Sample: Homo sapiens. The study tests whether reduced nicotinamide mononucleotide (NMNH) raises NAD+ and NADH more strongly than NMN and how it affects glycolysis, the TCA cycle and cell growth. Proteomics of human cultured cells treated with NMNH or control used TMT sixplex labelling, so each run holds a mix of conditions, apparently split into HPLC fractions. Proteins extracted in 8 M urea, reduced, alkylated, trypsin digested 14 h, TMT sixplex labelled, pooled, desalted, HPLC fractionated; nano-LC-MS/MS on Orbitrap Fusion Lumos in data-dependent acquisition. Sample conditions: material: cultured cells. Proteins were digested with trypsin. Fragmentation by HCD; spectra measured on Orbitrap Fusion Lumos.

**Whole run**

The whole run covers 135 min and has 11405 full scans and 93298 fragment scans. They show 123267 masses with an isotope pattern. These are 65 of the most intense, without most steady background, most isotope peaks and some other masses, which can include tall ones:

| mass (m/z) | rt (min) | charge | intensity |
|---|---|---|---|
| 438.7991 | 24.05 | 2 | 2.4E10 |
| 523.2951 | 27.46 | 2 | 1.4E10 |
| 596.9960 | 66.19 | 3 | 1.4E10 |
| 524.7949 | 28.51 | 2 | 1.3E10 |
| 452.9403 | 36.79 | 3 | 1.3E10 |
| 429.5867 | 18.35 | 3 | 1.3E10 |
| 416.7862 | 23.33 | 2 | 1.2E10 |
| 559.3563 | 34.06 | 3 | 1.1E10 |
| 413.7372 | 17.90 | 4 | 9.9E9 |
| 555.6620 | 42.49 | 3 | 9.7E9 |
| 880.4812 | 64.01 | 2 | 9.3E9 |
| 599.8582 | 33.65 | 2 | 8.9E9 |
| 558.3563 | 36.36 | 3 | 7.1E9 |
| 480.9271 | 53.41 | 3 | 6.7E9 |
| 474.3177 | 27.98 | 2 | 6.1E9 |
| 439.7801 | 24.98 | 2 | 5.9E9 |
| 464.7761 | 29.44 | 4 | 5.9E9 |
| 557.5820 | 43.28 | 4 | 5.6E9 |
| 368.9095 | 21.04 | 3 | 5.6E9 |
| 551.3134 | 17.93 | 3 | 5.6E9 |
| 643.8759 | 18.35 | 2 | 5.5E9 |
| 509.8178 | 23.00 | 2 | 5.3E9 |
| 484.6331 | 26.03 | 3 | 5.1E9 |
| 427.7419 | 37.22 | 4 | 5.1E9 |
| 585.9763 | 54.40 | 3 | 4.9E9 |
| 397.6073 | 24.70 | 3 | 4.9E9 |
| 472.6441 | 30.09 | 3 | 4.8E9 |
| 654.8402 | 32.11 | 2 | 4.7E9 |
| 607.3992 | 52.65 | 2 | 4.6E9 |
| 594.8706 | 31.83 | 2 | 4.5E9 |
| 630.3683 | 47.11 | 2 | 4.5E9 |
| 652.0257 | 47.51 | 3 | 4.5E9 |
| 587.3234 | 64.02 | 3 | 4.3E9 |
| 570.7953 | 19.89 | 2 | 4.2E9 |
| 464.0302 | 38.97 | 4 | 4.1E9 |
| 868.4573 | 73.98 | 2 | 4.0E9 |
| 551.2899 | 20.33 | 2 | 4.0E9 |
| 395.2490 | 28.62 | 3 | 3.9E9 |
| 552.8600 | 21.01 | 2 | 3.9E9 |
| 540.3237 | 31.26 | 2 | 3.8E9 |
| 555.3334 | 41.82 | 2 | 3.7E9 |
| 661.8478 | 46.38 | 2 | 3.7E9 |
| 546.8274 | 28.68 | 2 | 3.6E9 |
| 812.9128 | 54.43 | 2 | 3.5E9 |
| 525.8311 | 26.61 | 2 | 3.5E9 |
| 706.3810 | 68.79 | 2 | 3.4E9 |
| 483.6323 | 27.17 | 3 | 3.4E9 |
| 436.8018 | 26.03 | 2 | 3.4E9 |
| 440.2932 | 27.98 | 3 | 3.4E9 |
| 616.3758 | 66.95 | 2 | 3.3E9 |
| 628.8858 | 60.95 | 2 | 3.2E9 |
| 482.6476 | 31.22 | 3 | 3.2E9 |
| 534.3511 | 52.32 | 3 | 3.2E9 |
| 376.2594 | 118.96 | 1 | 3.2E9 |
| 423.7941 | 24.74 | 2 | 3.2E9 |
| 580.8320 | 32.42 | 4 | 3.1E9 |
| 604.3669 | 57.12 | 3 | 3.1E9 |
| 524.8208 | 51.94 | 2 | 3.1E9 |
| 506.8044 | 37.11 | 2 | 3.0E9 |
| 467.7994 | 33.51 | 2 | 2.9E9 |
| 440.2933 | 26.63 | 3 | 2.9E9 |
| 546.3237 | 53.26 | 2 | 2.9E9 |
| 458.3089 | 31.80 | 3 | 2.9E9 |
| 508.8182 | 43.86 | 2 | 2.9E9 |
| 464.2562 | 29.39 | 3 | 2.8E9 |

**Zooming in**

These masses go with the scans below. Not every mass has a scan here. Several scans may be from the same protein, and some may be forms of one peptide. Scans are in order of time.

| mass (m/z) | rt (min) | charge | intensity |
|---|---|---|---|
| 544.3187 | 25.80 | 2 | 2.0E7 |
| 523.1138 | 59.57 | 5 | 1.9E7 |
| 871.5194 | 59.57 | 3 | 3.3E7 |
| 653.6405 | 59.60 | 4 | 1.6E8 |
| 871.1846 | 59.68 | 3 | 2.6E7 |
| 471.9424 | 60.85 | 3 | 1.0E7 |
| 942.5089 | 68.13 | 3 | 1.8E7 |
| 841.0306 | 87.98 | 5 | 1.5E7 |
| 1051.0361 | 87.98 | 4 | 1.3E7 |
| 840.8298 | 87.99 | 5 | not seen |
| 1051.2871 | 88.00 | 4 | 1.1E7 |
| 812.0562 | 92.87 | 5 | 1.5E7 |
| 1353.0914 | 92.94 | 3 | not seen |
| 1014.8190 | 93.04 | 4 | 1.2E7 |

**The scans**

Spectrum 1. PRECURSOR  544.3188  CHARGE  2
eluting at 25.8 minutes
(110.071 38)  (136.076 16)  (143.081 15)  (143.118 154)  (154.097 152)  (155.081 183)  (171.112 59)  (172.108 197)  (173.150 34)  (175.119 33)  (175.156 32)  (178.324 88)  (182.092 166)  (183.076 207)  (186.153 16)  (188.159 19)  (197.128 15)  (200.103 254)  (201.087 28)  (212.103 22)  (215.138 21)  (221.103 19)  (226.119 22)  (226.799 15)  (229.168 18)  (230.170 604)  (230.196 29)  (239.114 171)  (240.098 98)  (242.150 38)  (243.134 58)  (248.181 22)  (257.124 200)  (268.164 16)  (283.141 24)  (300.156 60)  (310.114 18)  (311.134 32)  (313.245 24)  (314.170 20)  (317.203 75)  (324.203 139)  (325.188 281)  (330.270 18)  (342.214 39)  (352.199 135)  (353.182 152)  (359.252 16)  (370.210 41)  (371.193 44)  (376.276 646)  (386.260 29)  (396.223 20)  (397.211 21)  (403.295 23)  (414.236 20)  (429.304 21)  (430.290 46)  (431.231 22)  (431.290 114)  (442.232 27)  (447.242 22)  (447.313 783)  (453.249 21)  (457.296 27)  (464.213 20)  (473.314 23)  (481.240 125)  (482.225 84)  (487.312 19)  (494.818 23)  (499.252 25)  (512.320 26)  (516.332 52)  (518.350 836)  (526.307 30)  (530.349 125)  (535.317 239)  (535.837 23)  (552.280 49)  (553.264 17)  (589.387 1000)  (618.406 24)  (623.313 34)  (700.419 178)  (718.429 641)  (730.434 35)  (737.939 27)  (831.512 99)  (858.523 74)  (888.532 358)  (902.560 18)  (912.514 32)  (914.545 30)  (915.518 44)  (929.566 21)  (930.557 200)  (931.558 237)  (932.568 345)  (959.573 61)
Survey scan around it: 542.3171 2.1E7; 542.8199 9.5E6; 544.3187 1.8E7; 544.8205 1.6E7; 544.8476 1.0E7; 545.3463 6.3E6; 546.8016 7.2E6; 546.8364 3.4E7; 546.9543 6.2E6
Best hit: QAGLEAAAK[TMT6plex]
Est. probability: 99%
Source protein: E3 ubiquitin/ISG15 ligase TRIM25 (TRIM25, Q14258)
Peak labels: 143.081 = int(AA), 143.118 = int(GL-CO), 171.112 = int(GL), 172.108 = a2, 182.092 = b2-H2O, 183.076 = b2-NH3, 200.103 = b2, 201.087 = int(EA), 215.138 = int(LE-CO), 230.170 = tag ion, 239.114 = b3-H2O, 240.098 = b3-NH3, 242.150 = int(AGL), 243.134 = int(LE), 257.124 = b3, 300.156 = int(GLE), 314.170 = int(LEA), 342.214 = a4, 352.199 = b4-H2O, 353.182 = b4-NH3, 359.252 = y1-NH3, 370.210 = b4, 371.193 = int(AGLE), 376.276 = y1, 429.304 = y2-H2O, 430.290 = y2-NH3, 447.313 = y2, 481.240 = b5-H2O, 482.225 = b5-NH3, 499.252 = b5, 518.350 = y3, 535.317 = precursor-H2O^2+, 552.280 = b6-H2O, 553.264 = b6-NH3, 589.387 = y4, 623.313 = b7-H2O, 700.419 = y5-H2O, 718.429 = y5, 831.512 = y6, 888.532 = y7, 959.573 = y8

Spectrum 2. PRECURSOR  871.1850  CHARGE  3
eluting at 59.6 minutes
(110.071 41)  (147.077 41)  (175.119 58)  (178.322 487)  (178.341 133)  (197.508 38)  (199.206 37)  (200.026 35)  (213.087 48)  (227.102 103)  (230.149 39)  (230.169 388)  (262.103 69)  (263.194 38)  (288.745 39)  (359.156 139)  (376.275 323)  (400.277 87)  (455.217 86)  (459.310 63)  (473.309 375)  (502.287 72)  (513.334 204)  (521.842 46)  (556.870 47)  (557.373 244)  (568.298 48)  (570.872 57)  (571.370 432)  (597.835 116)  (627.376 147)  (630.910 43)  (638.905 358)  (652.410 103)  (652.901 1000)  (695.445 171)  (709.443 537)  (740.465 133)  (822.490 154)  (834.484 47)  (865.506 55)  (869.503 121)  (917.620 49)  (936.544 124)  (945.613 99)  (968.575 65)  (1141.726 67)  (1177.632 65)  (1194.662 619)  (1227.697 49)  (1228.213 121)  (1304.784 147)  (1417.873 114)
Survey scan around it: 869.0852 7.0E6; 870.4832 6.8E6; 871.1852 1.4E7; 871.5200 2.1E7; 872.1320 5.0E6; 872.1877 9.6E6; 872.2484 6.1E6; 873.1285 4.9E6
Best hit: [TMT6plex]-GISTK[TMT6plex]PVYIPEVELNHK[TMT6plex]
Est. probability: 99%
Source protein: E3 ubiquitin/ISG15 ligase TRIM25 (TRIM25, Q14258)
Peak labels: 110.071 = imm(H), 227.102 = int(PE), 230.169 = tag ion, 376.275 = y1, 400.277 = b2, 459.310 = a3, 473.309 = b5^2+, 513.334 = y2, 521.842 = b6^2+, 568.298 = int(PEVEL), 571.370 = b7^2+, 597.835 = y8^2+, 627.376 = y3, 652.901 = b8^2+, 709.443 = b9^2+, 740.465 = y4, 822.490 = b11^2+, 865.506 = precursor-NH3^3+, 869.503 = y5, 917.620 = a5, 936.544 = b13^2+, 945.613 = b5, 968.575 = y6, 1141.726 = b7, 1177.632 = y8-NH3, 1194.662 = y8, 1304.784 = b8, 1417.873 = b9

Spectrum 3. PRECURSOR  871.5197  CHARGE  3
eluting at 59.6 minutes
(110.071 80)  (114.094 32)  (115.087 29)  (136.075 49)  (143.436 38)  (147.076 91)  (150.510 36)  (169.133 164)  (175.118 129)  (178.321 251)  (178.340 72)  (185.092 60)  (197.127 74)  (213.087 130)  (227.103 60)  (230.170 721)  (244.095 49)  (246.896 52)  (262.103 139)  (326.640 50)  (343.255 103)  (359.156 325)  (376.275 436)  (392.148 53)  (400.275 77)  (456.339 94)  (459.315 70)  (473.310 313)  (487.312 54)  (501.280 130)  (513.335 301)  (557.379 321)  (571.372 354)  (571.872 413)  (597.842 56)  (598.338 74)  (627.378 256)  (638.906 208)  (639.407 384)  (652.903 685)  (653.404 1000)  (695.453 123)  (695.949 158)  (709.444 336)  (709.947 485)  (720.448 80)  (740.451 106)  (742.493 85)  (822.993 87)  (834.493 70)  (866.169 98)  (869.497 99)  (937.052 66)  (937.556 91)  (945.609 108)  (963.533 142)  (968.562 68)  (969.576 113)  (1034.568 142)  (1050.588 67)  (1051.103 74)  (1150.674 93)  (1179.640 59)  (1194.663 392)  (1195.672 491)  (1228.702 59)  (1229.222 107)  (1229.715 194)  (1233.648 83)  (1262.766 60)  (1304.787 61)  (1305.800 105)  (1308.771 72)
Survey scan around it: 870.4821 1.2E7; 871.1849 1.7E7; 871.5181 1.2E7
Best hit: [TMT6plex]-GISTK[TMT6plex]PVYIPEVELNHK[TMT6plex] isolated at M+1
Est. probability: 99%
Source protein: E3 ubiquitin/ISG15 ligase TRIM25 (TRIM25, Q14258)
Peak labels: 110.071 = imm(H), 136.075 = imm(Y), 230.170 = tag ion, 376.275 = y1, 400.275 = b2, 459.315 = a3, 473.310 = b5^2+, 487.312 = b3, 513.335 = y2, 571.372 = b7^2+, 571.872 = b7^2+ isotope, 597.842 = y8^2+, 598.338 = y8^2+ isotope, 627.378 = y3, 652.903 = b8^2+, 653.404 = b8^2+ isotope, 709.444 = b9^2+, 709.947 = b9^2+ isotope, 740.451 = y4, 869.497 = y5, 945.609 = b5, 968.562 = y6, 1194.663 = y8, 1195.672 = y8 isotope, 1304.787 = b8, 1305.800 = b8 isotope

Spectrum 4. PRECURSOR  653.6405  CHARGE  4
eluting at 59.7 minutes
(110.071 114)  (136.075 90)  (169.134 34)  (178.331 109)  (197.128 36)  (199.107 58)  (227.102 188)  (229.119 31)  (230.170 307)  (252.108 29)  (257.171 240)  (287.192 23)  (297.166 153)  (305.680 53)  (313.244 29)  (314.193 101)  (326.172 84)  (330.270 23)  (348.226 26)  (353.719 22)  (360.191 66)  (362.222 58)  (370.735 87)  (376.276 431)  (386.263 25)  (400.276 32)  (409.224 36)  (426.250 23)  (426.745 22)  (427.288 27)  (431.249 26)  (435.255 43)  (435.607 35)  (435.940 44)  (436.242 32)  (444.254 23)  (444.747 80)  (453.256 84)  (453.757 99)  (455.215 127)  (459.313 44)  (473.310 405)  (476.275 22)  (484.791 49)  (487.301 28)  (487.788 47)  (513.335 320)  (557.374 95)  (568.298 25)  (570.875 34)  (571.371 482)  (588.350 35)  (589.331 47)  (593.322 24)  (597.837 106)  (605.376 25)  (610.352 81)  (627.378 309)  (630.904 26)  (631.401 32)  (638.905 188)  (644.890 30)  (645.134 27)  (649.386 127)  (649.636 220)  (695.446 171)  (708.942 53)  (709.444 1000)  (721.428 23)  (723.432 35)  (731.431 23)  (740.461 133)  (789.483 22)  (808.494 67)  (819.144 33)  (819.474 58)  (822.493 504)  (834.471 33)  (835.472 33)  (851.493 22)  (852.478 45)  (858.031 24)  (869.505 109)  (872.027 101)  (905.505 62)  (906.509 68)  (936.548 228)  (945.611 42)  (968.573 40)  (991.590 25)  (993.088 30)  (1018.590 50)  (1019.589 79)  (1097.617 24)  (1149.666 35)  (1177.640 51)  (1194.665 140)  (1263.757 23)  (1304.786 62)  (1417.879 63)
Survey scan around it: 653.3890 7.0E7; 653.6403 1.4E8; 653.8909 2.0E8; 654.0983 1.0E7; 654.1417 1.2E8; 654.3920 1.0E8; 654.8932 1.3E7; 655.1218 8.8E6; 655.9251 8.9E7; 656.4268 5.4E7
The same neutral mass as scan 2, in a different charge state and at about the same time. The peaks in common include scan 2's y1, y2, y3, y4, y5, y6, y8 and y8^2+.
Best hit: [TMT6plex]-GISTK[TMT6plex]PVYIPEVELNHK[TMT6plex]
Est. probability: 99%
Source protein: E3 ubiquitin/ISG15 ligase TRIM25 (TRIM25, Q14258)
Peak labels: 110.071 = imm(H), 136.075 = imm(Y), 169.134 = int(PV-CO), 197.128 = int(PV), 199.107 = int(PE-CO), 227.102 = int(PE), 229.119 = int(EV), 230.170 = tag ion, 252.108 = int(NH), 257.171 = y2^2+, 287.192 = b1, 305.680 = y3-NH3^2+, 314.193 = y3^2+, 326.172 = int(PEV), 360.191 = int(PVY), 362.222 = y4-NH3^2+, 370.735 = y4^2+, 376.276 = y1, 400.276 = b2, 426.250 = y5-H2O^2+, 426.745 = y5-NH3^2+, 435.255 = y5^2+, 455.215 = int(PEVE), 459.313 = a3, 473.310 = b5^2+, 476.275 = y6-NH3^2+, 484.791 = y6^2+, 513.335 = y2, 568.298 = int(PEVEL), 571.371 = b7^2+, 588.350 = b4, 597.837 = y8^2+, 610.352 = y3-NH3, 627.378 = y3, 649.386 = precursor-NH3^4+, 649.636 = precursor-NH3^4+ isotope, 709.444 = b9^2+, 723.432 = y4-NH3, 740.461 = y4, 822.493 = b11^2+, 851.493 = y5-H2O, 852.478 = y5-NH3, 869.505 = y5, 872.027 = b12^2+, 936.548 = b13^2+, 945.611 = b5, 968.573 = y6, 993.088 = b14^2+, 1097.617 = y7, 1177.640 = y8-NH3, 1194.665 = y8, 1304.786 = b8, 1417.879 = b9

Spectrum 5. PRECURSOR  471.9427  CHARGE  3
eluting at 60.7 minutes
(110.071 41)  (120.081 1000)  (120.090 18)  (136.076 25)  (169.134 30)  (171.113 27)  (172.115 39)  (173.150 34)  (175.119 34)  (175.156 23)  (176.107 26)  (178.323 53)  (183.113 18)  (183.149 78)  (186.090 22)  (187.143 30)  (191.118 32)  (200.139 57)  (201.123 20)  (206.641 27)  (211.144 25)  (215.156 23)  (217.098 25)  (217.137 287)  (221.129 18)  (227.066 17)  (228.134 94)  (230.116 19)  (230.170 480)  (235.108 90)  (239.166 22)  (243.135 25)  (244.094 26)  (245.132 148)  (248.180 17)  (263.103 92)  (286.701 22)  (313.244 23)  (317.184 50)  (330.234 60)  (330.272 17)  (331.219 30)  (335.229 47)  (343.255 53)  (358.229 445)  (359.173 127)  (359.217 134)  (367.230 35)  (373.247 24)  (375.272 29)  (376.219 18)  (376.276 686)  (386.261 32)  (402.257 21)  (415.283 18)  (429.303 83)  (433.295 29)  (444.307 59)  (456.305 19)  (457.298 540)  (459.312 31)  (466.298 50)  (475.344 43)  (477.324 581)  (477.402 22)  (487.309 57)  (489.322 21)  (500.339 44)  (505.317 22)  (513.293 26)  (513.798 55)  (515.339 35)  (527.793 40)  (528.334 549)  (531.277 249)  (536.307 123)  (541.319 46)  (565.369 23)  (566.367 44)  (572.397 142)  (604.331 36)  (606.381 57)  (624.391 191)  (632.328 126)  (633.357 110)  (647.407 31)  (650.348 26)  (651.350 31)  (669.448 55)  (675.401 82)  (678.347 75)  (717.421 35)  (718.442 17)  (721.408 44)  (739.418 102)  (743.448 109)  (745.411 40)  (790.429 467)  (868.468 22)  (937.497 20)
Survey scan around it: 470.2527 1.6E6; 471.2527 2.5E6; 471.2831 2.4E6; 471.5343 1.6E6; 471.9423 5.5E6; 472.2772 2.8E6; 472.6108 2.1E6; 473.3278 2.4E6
Best hit: [TMT6plex]-QVAFDFTK[TMT6plex]
Est. probability: 99%
Source protein: Phosphatidylinositol-binding clathrin assembly protein (PICALM, Q13492)
Peak labels: 120.081 = imm(F), 171.113 = int(VA), 230.170 = tag ion, 235.108 = int(FD-CO), 239.166 = y2^2+, 263.103 = int(FD), 330.234 = a1, 358.229 = b1, 376.276 = y1, 429.303 = a2, 457.298 = b2, 459.312 = y2-H2O, 477.324 = y2, 500.339 = a3, 528.334 = b3, 606.381 = y3-H2O, 624.391 = y3, 647.407 = a4, 675.401 = b4, 721.408 = y4-H2O, 739.418 = y4, 790.429 = b5, 937.497 = b6

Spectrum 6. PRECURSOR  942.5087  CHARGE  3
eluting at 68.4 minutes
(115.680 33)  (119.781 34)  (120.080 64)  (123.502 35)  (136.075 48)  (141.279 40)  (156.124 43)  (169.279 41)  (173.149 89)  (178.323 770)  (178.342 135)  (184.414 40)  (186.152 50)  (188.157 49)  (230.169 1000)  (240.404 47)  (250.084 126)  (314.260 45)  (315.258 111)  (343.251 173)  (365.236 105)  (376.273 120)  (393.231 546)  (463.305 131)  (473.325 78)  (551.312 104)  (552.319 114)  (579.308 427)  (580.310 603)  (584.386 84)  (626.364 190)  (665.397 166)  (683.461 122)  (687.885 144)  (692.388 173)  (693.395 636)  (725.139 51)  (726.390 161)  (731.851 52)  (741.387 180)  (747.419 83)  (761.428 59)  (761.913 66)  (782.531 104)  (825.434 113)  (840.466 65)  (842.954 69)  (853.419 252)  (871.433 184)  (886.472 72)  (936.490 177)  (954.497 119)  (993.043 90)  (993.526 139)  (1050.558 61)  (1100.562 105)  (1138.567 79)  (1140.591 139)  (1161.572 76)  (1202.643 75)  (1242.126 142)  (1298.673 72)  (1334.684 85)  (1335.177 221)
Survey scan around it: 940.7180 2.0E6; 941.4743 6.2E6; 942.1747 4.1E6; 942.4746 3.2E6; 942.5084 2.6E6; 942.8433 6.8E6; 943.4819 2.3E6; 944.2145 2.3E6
Best hit: unidentified

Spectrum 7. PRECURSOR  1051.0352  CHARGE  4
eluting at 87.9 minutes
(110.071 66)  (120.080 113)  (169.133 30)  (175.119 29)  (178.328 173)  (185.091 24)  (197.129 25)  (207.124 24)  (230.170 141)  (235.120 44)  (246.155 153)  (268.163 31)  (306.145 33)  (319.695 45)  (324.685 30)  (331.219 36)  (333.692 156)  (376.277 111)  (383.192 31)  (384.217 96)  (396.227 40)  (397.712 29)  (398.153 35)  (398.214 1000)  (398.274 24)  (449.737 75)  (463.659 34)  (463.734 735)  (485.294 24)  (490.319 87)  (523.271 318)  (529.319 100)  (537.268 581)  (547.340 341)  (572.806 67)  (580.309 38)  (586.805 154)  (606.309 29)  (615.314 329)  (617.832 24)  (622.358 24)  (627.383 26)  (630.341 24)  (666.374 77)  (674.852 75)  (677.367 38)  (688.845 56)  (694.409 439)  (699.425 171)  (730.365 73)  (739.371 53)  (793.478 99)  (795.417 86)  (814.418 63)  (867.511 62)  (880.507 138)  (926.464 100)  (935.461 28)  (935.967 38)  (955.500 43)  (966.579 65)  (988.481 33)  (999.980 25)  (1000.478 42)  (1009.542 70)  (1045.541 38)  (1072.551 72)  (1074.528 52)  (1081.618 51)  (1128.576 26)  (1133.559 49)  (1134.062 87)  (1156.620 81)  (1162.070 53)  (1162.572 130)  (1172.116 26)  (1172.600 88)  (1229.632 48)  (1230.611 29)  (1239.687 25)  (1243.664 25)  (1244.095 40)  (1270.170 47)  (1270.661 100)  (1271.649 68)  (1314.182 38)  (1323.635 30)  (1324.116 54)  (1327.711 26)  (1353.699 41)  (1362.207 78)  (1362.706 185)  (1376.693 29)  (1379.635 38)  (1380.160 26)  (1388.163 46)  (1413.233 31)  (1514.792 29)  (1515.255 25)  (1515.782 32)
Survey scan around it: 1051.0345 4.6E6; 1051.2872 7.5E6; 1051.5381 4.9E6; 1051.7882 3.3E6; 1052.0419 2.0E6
Best hit: [TMT6plex]-TPTHEMFVGFTPSPVAQPHPSAGLNVDFESVFGNK[TMT6plex] isolated at M+1
Est. probability: 85%
Lower-ranked matches: other, probability 15%
Source protein: Phosphatidylinositol-binding clathrin assembly protein (PICALM, Q13492)
Peak labels: 110.071 = imm(H), 120.080 = imm(F), 169.133 = int(PV-CO), 185.091 = int(PS), 197.129 = int(PV), 207.124 = int(PH-CO), 230.170 = tag ion, 235.120 = int(PH), 306.145 = int(GFT), 324.685 = b4-H2O^2+, 331.219 = b1, 333.692 = b4^2+, 376.277 = y1, 383.192 = int(TPSP), 396.227 = int(PVAQ), 398.214 = b5^2+, 463.734 = b6^2+, 490.319 = y2, 529.319 = b3, 537.268 = b7^2+, 547.340 = y3, 580.309 = int(PSPVAQ), 586.805 = b8^2+, 606.309 = b9-H2O^2+, 615.314 = b9^2+, 630.341 = int(PVAQPH), 666.374 = b4, 688.845 = b10^2+, 694.409 = y4, 730.365 = b11-H2O^2+, 739.371 = b11^2+, 793.478 = y5, 795.417 = b5, 880.507 = y6, 926.464 = b6, 955.500 = y16^2+, 1009.542 = y7, 1072.551 = y18^2+, 1156.620 = y8, 1172.600 = b8, 1229.632 = b9, 1270.170 = y22^2+, 1270.661 = y22^2+ isotope, 1271.649 = y9, 1353.699 = y10-NH3, 1362.207 = y24^2+, 1362.706 = y24^2+ isotope, 1376.693 = b10

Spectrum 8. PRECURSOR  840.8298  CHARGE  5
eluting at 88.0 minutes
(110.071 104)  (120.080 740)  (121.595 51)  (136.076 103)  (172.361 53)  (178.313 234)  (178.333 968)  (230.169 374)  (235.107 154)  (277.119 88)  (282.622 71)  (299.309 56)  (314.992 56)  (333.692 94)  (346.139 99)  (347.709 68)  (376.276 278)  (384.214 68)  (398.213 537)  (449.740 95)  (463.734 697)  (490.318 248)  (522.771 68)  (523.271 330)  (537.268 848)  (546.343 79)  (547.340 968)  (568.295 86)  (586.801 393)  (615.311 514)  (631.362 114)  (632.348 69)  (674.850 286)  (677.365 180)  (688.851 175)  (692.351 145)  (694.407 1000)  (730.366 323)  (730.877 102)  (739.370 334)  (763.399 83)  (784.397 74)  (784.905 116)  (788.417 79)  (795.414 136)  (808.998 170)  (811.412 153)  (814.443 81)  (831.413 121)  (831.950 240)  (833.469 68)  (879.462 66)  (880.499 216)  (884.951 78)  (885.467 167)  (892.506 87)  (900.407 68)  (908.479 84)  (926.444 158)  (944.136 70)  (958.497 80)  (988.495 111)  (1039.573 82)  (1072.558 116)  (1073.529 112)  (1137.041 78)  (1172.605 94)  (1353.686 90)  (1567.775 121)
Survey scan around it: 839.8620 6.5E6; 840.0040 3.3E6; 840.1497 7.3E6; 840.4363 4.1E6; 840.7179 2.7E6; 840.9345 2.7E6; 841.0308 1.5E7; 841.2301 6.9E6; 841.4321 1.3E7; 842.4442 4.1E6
Best hit: [TMT6plex]-TPTHEMFVGFTPSPVAQPHPSAGLNVDFESVFGNK[TMT6plex]
Est. probability: 90%
Source protein: Phosphatidylinositol-binding clathrin assembly protein (PICALM, Q13492)
Peak labels: 110.071 = imm(H), 120.080 = imm(F), 230.169 = tag ion, 277.119 = int(FE), 333.692 = b4^2+, 347.709 = y4^2+, 376.276 = y1, 398.213 = b5^2+, 463.734 = b6^2+, 490.318 = y2, 537.268 = b7^2+, 547.340 = y3, 586.801 = b8^2+, 615.311 = b9^2+, 688.851 = b10^2+, 694.407 = y4, 730.366 = b11-H2O^2+, 739.370 = b11^2+, 795.414 = b5, 831.413 = b13^2+, 908.479 = y24^3+, 944.136 = b25^3+, 1072.558 = y18^2+, 1073.529 = b7, 1172.605 = b8, 1353.686 = y10-NH3

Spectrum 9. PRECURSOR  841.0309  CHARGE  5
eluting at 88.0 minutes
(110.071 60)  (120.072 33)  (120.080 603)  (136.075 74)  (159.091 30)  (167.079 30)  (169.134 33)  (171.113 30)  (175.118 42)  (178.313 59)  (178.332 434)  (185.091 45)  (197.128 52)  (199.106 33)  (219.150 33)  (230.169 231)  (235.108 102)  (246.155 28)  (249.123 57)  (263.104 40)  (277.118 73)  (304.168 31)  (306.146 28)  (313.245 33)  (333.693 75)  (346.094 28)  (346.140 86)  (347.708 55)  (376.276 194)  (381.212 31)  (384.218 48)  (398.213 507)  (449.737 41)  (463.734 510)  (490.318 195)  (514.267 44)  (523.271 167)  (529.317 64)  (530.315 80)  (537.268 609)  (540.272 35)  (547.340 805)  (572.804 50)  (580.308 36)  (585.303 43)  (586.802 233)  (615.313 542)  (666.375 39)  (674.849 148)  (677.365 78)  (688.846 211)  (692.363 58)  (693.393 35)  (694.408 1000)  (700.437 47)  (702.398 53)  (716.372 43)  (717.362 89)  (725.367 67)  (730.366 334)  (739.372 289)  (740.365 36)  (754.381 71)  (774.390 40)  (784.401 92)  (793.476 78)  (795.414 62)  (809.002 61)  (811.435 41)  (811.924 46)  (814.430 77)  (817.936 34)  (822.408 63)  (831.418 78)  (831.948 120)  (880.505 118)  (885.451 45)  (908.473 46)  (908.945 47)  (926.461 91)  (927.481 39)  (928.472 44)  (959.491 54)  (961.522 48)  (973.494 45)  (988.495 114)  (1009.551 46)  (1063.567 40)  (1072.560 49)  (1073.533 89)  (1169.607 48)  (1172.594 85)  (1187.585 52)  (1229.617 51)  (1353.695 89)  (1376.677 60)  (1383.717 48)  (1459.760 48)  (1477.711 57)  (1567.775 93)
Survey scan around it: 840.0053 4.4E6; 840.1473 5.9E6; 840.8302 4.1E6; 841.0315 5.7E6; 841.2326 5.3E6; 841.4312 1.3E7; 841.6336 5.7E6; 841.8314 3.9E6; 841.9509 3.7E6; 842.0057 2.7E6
Best hit: [TMT6plex]-TPTHEMFVGFTPSPVAQPHPSAGLNVDFESVFGNK[TMT6plex] isolated at M+1
Est. probability: 98%
Source protein: Phosphatidylinositol-binding clathrin assembly protein (PICALM, Q13492)
Peak labels: 110.071 = imm(H), 120.080 = imm(F), 169.134 = int(PV-CO), 171.113 = int(VA), 185.091 = int(PS), 197.128 = int(PV), 199.106 = int(PT), 230.169 = tag ion, 235.108 = int(DF-CO), 249.123 = int(FT), 263.104 = int(DF), 277.118 = int(FE), 304.168 = int(FVG), 306.146 = int(GFT), 333.693 = b4^2+, 347.708 = y4^2+, 376.276 = y1, 381.212 = int(PSPV), 398.213 = b5^2+, 463.734 = b6^2+, 490.318 = y2, 529.317 = b3, 530.315 = y3-NH3, 537.268 = b7^2+, 547.340 = y3, 580.308 = int(PSPVAQ), 586.802 = b8^2+, 615.313 = b9^2+, 666.375 = b4, 688.846 = b10^2+, 694.408 = y4, 730.366 = b11-H2O^2+, 739.372 = b11^2+, 793.476 = y5, 795.414 = b5, 822.408 = b13-H2O^2+, 831.418 = b13^2+, 880.505 = y6, 908.473 = y24^3+, 926.461 = b6, 1009.551 = y7, 1072.560 = y18^2+, 1073.533 = b7, 1172.594 = b8, 1229.617 = b9, 1353.695 = y10-NH3, 1376.677 = b10

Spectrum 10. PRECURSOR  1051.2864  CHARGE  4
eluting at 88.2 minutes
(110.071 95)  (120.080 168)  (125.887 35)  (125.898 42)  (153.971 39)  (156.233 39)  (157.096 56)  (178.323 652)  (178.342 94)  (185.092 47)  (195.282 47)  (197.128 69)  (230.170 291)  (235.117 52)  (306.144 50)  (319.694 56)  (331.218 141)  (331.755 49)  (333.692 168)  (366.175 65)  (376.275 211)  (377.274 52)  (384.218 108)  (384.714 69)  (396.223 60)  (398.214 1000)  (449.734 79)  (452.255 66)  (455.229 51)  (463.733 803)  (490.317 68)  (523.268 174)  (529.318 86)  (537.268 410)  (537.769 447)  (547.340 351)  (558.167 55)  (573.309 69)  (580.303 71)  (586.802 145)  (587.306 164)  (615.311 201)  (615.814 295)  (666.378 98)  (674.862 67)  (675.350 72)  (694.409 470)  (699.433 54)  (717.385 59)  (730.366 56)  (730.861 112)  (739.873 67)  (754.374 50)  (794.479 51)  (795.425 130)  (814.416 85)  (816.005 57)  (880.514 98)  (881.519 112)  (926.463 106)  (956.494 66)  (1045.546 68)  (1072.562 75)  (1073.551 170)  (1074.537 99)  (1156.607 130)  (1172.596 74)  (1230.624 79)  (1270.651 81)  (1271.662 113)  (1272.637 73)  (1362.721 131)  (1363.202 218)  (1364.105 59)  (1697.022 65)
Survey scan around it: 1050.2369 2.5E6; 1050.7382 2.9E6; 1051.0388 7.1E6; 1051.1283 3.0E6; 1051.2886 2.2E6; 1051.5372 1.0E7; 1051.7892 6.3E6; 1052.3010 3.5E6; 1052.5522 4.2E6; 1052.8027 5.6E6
Best hit: [TMT6plex]-TPTHEMFVGFTPSPVAQPHPSAGLNVDFESVFGNK[TMT6plex] isolated at M+2
Est. probability: 80%
Lower-ranked matches: other, probability 20%
Source protein: Phosphatidylinositol-binding clathrin assembly protein (PICALM, Q13492), if the peptide is right
Peak labels: 110.071 = imm(H), 120.080 = imm(F), 157.096 = int(VG), 185.092 = int(PS), 197.128 = int(PV), 230.170 = tag ion, 235.117 = int(PH), 306.144 = int(GFT), 331.218 = b1, 333.692 = b4^2+, 376.275 = y1, 396.223 = int(PVAQ), 398.214 = b5^2+, 463.733 = b6^2+, 490.317 = y2, 529.318 = b3, 537.268 = b7^2+, 537.769 = b7^2+ isotope, 547.340 = y3, 586.802 = b8^2+, 587.306 = b8^2+ isotope, 615.311 = b9^2+, 615.814 = b9^2+ isotope, 666.378 = b4, 694.409 = y4, 730.366 = b11-H2O^2+, 730.861 = b11-H2O^2+ isotope, 795.425 = b5, 880.514 = y6, 881.519 = y6 isotope, 926.463 = b6, 1072.562 = y18^2+, 1172.596 = b8

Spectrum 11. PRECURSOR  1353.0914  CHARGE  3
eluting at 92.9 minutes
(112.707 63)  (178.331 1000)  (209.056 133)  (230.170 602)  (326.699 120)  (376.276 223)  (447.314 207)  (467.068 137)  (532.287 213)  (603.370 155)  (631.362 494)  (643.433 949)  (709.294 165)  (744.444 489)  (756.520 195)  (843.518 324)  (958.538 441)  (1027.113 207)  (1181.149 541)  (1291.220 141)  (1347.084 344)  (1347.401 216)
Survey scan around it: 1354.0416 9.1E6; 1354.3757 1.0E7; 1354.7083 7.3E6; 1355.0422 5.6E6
Best hit: [TMT6plex]-STNVIVDSGGFDELGGLLK[TMT6plex]PTVASQNQNLPVAK[TMT6plex] isolated at M+1
Est. probability: 90%
Source protein: Phosphatidylinositol-binding clathrin assembly protein (PICALM, Q13492)
Peak labels: 230.170 = tag ion, 376.276 = y1, 447.314 = y2, 532.287 = b3, 603.370 = a4, 631.362 = b4, 643.433 = y4, 744.444 = b5, 756.520 = y5, 843.518 = b6, 958.538 = b7, 1027.113 = y15^2+, 1181.149 = b19^2+, 1347.084 = precursor-NH3^3+

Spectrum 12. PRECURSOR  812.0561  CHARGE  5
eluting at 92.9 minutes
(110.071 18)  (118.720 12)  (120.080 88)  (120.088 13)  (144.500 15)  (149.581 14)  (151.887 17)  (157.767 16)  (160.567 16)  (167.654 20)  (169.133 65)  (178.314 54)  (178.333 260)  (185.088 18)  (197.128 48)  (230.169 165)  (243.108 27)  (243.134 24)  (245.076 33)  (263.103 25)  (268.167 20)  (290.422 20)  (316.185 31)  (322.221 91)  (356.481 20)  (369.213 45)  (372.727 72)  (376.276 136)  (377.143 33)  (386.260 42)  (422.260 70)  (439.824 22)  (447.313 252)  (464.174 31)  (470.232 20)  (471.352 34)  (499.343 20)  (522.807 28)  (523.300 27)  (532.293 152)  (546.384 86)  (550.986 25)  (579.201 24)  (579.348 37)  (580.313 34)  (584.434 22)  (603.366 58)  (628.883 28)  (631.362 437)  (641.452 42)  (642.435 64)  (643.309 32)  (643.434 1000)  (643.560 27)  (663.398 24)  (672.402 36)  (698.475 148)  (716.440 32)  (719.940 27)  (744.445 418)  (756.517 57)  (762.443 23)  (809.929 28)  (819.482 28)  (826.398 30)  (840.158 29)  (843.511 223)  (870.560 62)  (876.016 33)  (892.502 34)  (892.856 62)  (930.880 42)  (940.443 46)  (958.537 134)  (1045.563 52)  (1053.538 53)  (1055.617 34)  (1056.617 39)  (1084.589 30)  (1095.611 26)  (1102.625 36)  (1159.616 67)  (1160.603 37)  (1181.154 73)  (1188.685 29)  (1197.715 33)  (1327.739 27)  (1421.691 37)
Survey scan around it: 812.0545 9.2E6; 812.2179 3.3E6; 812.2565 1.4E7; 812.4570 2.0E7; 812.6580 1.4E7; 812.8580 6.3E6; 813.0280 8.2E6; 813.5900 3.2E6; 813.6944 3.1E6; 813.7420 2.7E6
Best hit: [TMT6plex]-STNVIVDSGGFDELGGLLK[TMT6plex]PTVASQNQNLPVAK[TMT6plex]
Est. probability: 99%
Source protein: Phosphatidylinositol-binding clathrin assembly protein (PICALM, Q13492)
Peak labels: 120.080 = imm(F), 169.133 = int(PV-CO), 197.128 = int(PV), 230.169 = tag ion, 243.108 = int(QN), 243.134 = int(EL), 245.076 = int(DE), 263.103 = int(FD), 268.167 = int(PVA), 322.221 = y4^2+, 369.213 = int(PTVA), 376.276 = y1, 377.143 = int(GGFD), 447.313 = y2, 470.232 = int(NQNL), 471.352 = int(LK[TMT6plex]), 532.293 = b3, 546.384 = y3, 584.434 = int(LLK[TMT6plex]), 603.366 = a4, 631.362 = b4, 641.452 = int(GLLK[TMT6plex]), 643.434 = y4, 744.445 = b5, 756.517 = y5, 843.511 = b6, 870.560 = y6, 958.537 = b7, 1045.563 = b8, 1084.589 = b9-H2O, 1159.616 = b10, 1181.154 = b19^2+, 1327.739 = y10

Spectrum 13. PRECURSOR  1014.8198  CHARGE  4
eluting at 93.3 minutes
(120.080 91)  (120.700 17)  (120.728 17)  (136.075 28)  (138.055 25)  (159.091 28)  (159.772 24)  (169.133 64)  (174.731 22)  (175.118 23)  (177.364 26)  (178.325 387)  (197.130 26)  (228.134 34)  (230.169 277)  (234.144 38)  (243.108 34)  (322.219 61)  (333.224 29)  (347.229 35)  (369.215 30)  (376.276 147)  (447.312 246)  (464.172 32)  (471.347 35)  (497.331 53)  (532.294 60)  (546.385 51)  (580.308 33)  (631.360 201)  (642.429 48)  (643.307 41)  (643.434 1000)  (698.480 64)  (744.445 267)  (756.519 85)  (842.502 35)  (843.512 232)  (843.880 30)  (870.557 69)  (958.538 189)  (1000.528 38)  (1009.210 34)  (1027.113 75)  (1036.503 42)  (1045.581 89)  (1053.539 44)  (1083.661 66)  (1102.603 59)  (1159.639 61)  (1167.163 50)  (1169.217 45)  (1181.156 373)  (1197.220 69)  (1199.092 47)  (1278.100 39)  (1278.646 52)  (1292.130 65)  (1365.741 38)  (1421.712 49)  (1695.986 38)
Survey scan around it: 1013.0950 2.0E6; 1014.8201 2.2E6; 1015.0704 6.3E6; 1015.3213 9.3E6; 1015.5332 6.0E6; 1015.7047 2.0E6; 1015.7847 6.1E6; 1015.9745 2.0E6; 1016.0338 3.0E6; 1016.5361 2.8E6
The same neutral mass as scan 12, in a different charge state and at about the same time. Recurring here: that scan's b19^2+, y1, y2, y3, y4, y4^2+, y5 and y6.
Best hit: [TMT6plex]-STNVIVDSGGFDELGGLLK[TMT6plex]PTVASQNQNLPVAK[TMT6plex]
Est. probability: 99%
Source protein: Phosphatidylinositol-binding clathrin assembly protein (PICALM, Q13492)
Peak labels: 120.080 = imm(F), 169.133 = int(PV-CO), 197.130 = int(PV), 228.134 = int(NL), 230.169 = tag ion, 243.108 = int(QN), 322.219 = y4^2+, 369.215 = int(PTVA), 376.276 = y1, 447.312 = y2, 471.347 = int(LK[TMT6plex]), 532.294 = b3, 546.385 = y3, 631.360 = b4, 643.434 = y4, 744.445 = b5, 756.519 = y5, 843.512 = b6, 870.557 = y6, 958.538 = b7, 1027.113 = y15^2+, 1045.581 = b8, 1083.661 = y16^2+, 1102.603 = b9, 1181.156 = b19^2+, 1197.220 = y19^2+, 1421.712 = b12

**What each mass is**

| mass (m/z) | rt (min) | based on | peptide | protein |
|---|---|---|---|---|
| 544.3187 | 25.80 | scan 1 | QAGLEAAAK[TMT6plex] | TRIM25 |
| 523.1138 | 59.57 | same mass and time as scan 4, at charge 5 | [TMT6plex]-GISTK[TMT6plex]PVYIPEVELNHK[TMT6plex] | TRIM25 |
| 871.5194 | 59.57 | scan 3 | [TMT6plex]-GISTK[TMT6plex]PVYIPEVELNHK[TMT6plex] isolated at M+1 | TRIM25 |
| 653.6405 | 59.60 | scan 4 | [TMT6plex]-GISTK[TMT6plex]PVYIPEVELNHK[TMT6plex] | TRIM25 |
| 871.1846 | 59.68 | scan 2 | [TMT6plex]-GISTK[TMT6plex]PVYIPEVELNHK[TMT6plex] | TRIM25 |
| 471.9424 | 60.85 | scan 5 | [TMT6plex]-QVAFDFTK[TMT6plex] | PICALM |
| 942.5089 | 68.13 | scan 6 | unknown | - |
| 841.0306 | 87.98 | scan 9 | [TMT6plex]-TPTHEMFVGFTPSPVAQPHPSAGLNVDFESVFGNK[TMT6plex] isolated at M+1 | PICALM |
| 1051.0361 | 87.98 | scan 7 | [TMT6plex]-TPTHEMFVGFTPSPVAQPHPSAGLNVDFESVFGNK[TMT6plex] isolated at M+1 | PICALM |
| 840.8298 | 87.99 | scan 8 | [TMT6plex]-TPTHEMFVGFTPSPVAQPHPSAGLNVDFESVFGNK[TMT6plex] | PICALM |
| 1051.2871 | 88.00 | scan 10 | [TMT6plex]-TPTHEMFVGFTPSPVAQPHPSAGLNVDFESVFGNK[TMT6plex] isolated at M+2 (uncertain) | PICALM, if the peptide is right |
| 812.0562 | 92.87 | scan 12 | [TMT6plex]-STNVIVDSGGFDELGGLLK[TMT6plex]PTVASQNQNLPVAK[TMT6plex] | PICALM |
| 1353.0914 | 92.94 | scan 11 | [TMT6plex]-STNVIVDSGGFDELGGLLK[TMT6plex]PTVASQNQNLPVAK[TMT6plex] isolated at M+1 | PICALM |
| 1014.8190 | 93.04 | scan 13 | [TMT6plex]-STNVIVDSGGFDELGGLLK[TMT6plex]PTVASQNQNLPVAK[TMT6plex] | PICALM |

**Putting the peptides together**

- Scans 1, 2, 3 and 4: 2 peptides of E3 ubiquitin/ISG15 ligase TRIM25 (TRIM25, Q14258). These scans cover residues 316-332 and 417-425 of its 630 residues.
- Scans 5, 7, 8, 9, 11, 12 and 13: 3 peptides of Phosphatidylinositol-binding clathrin assembly protein (PICALM, Q13492). These scans cover residues 140-147 and 462-529 of its 652 residues. Scan 10 may belong here too.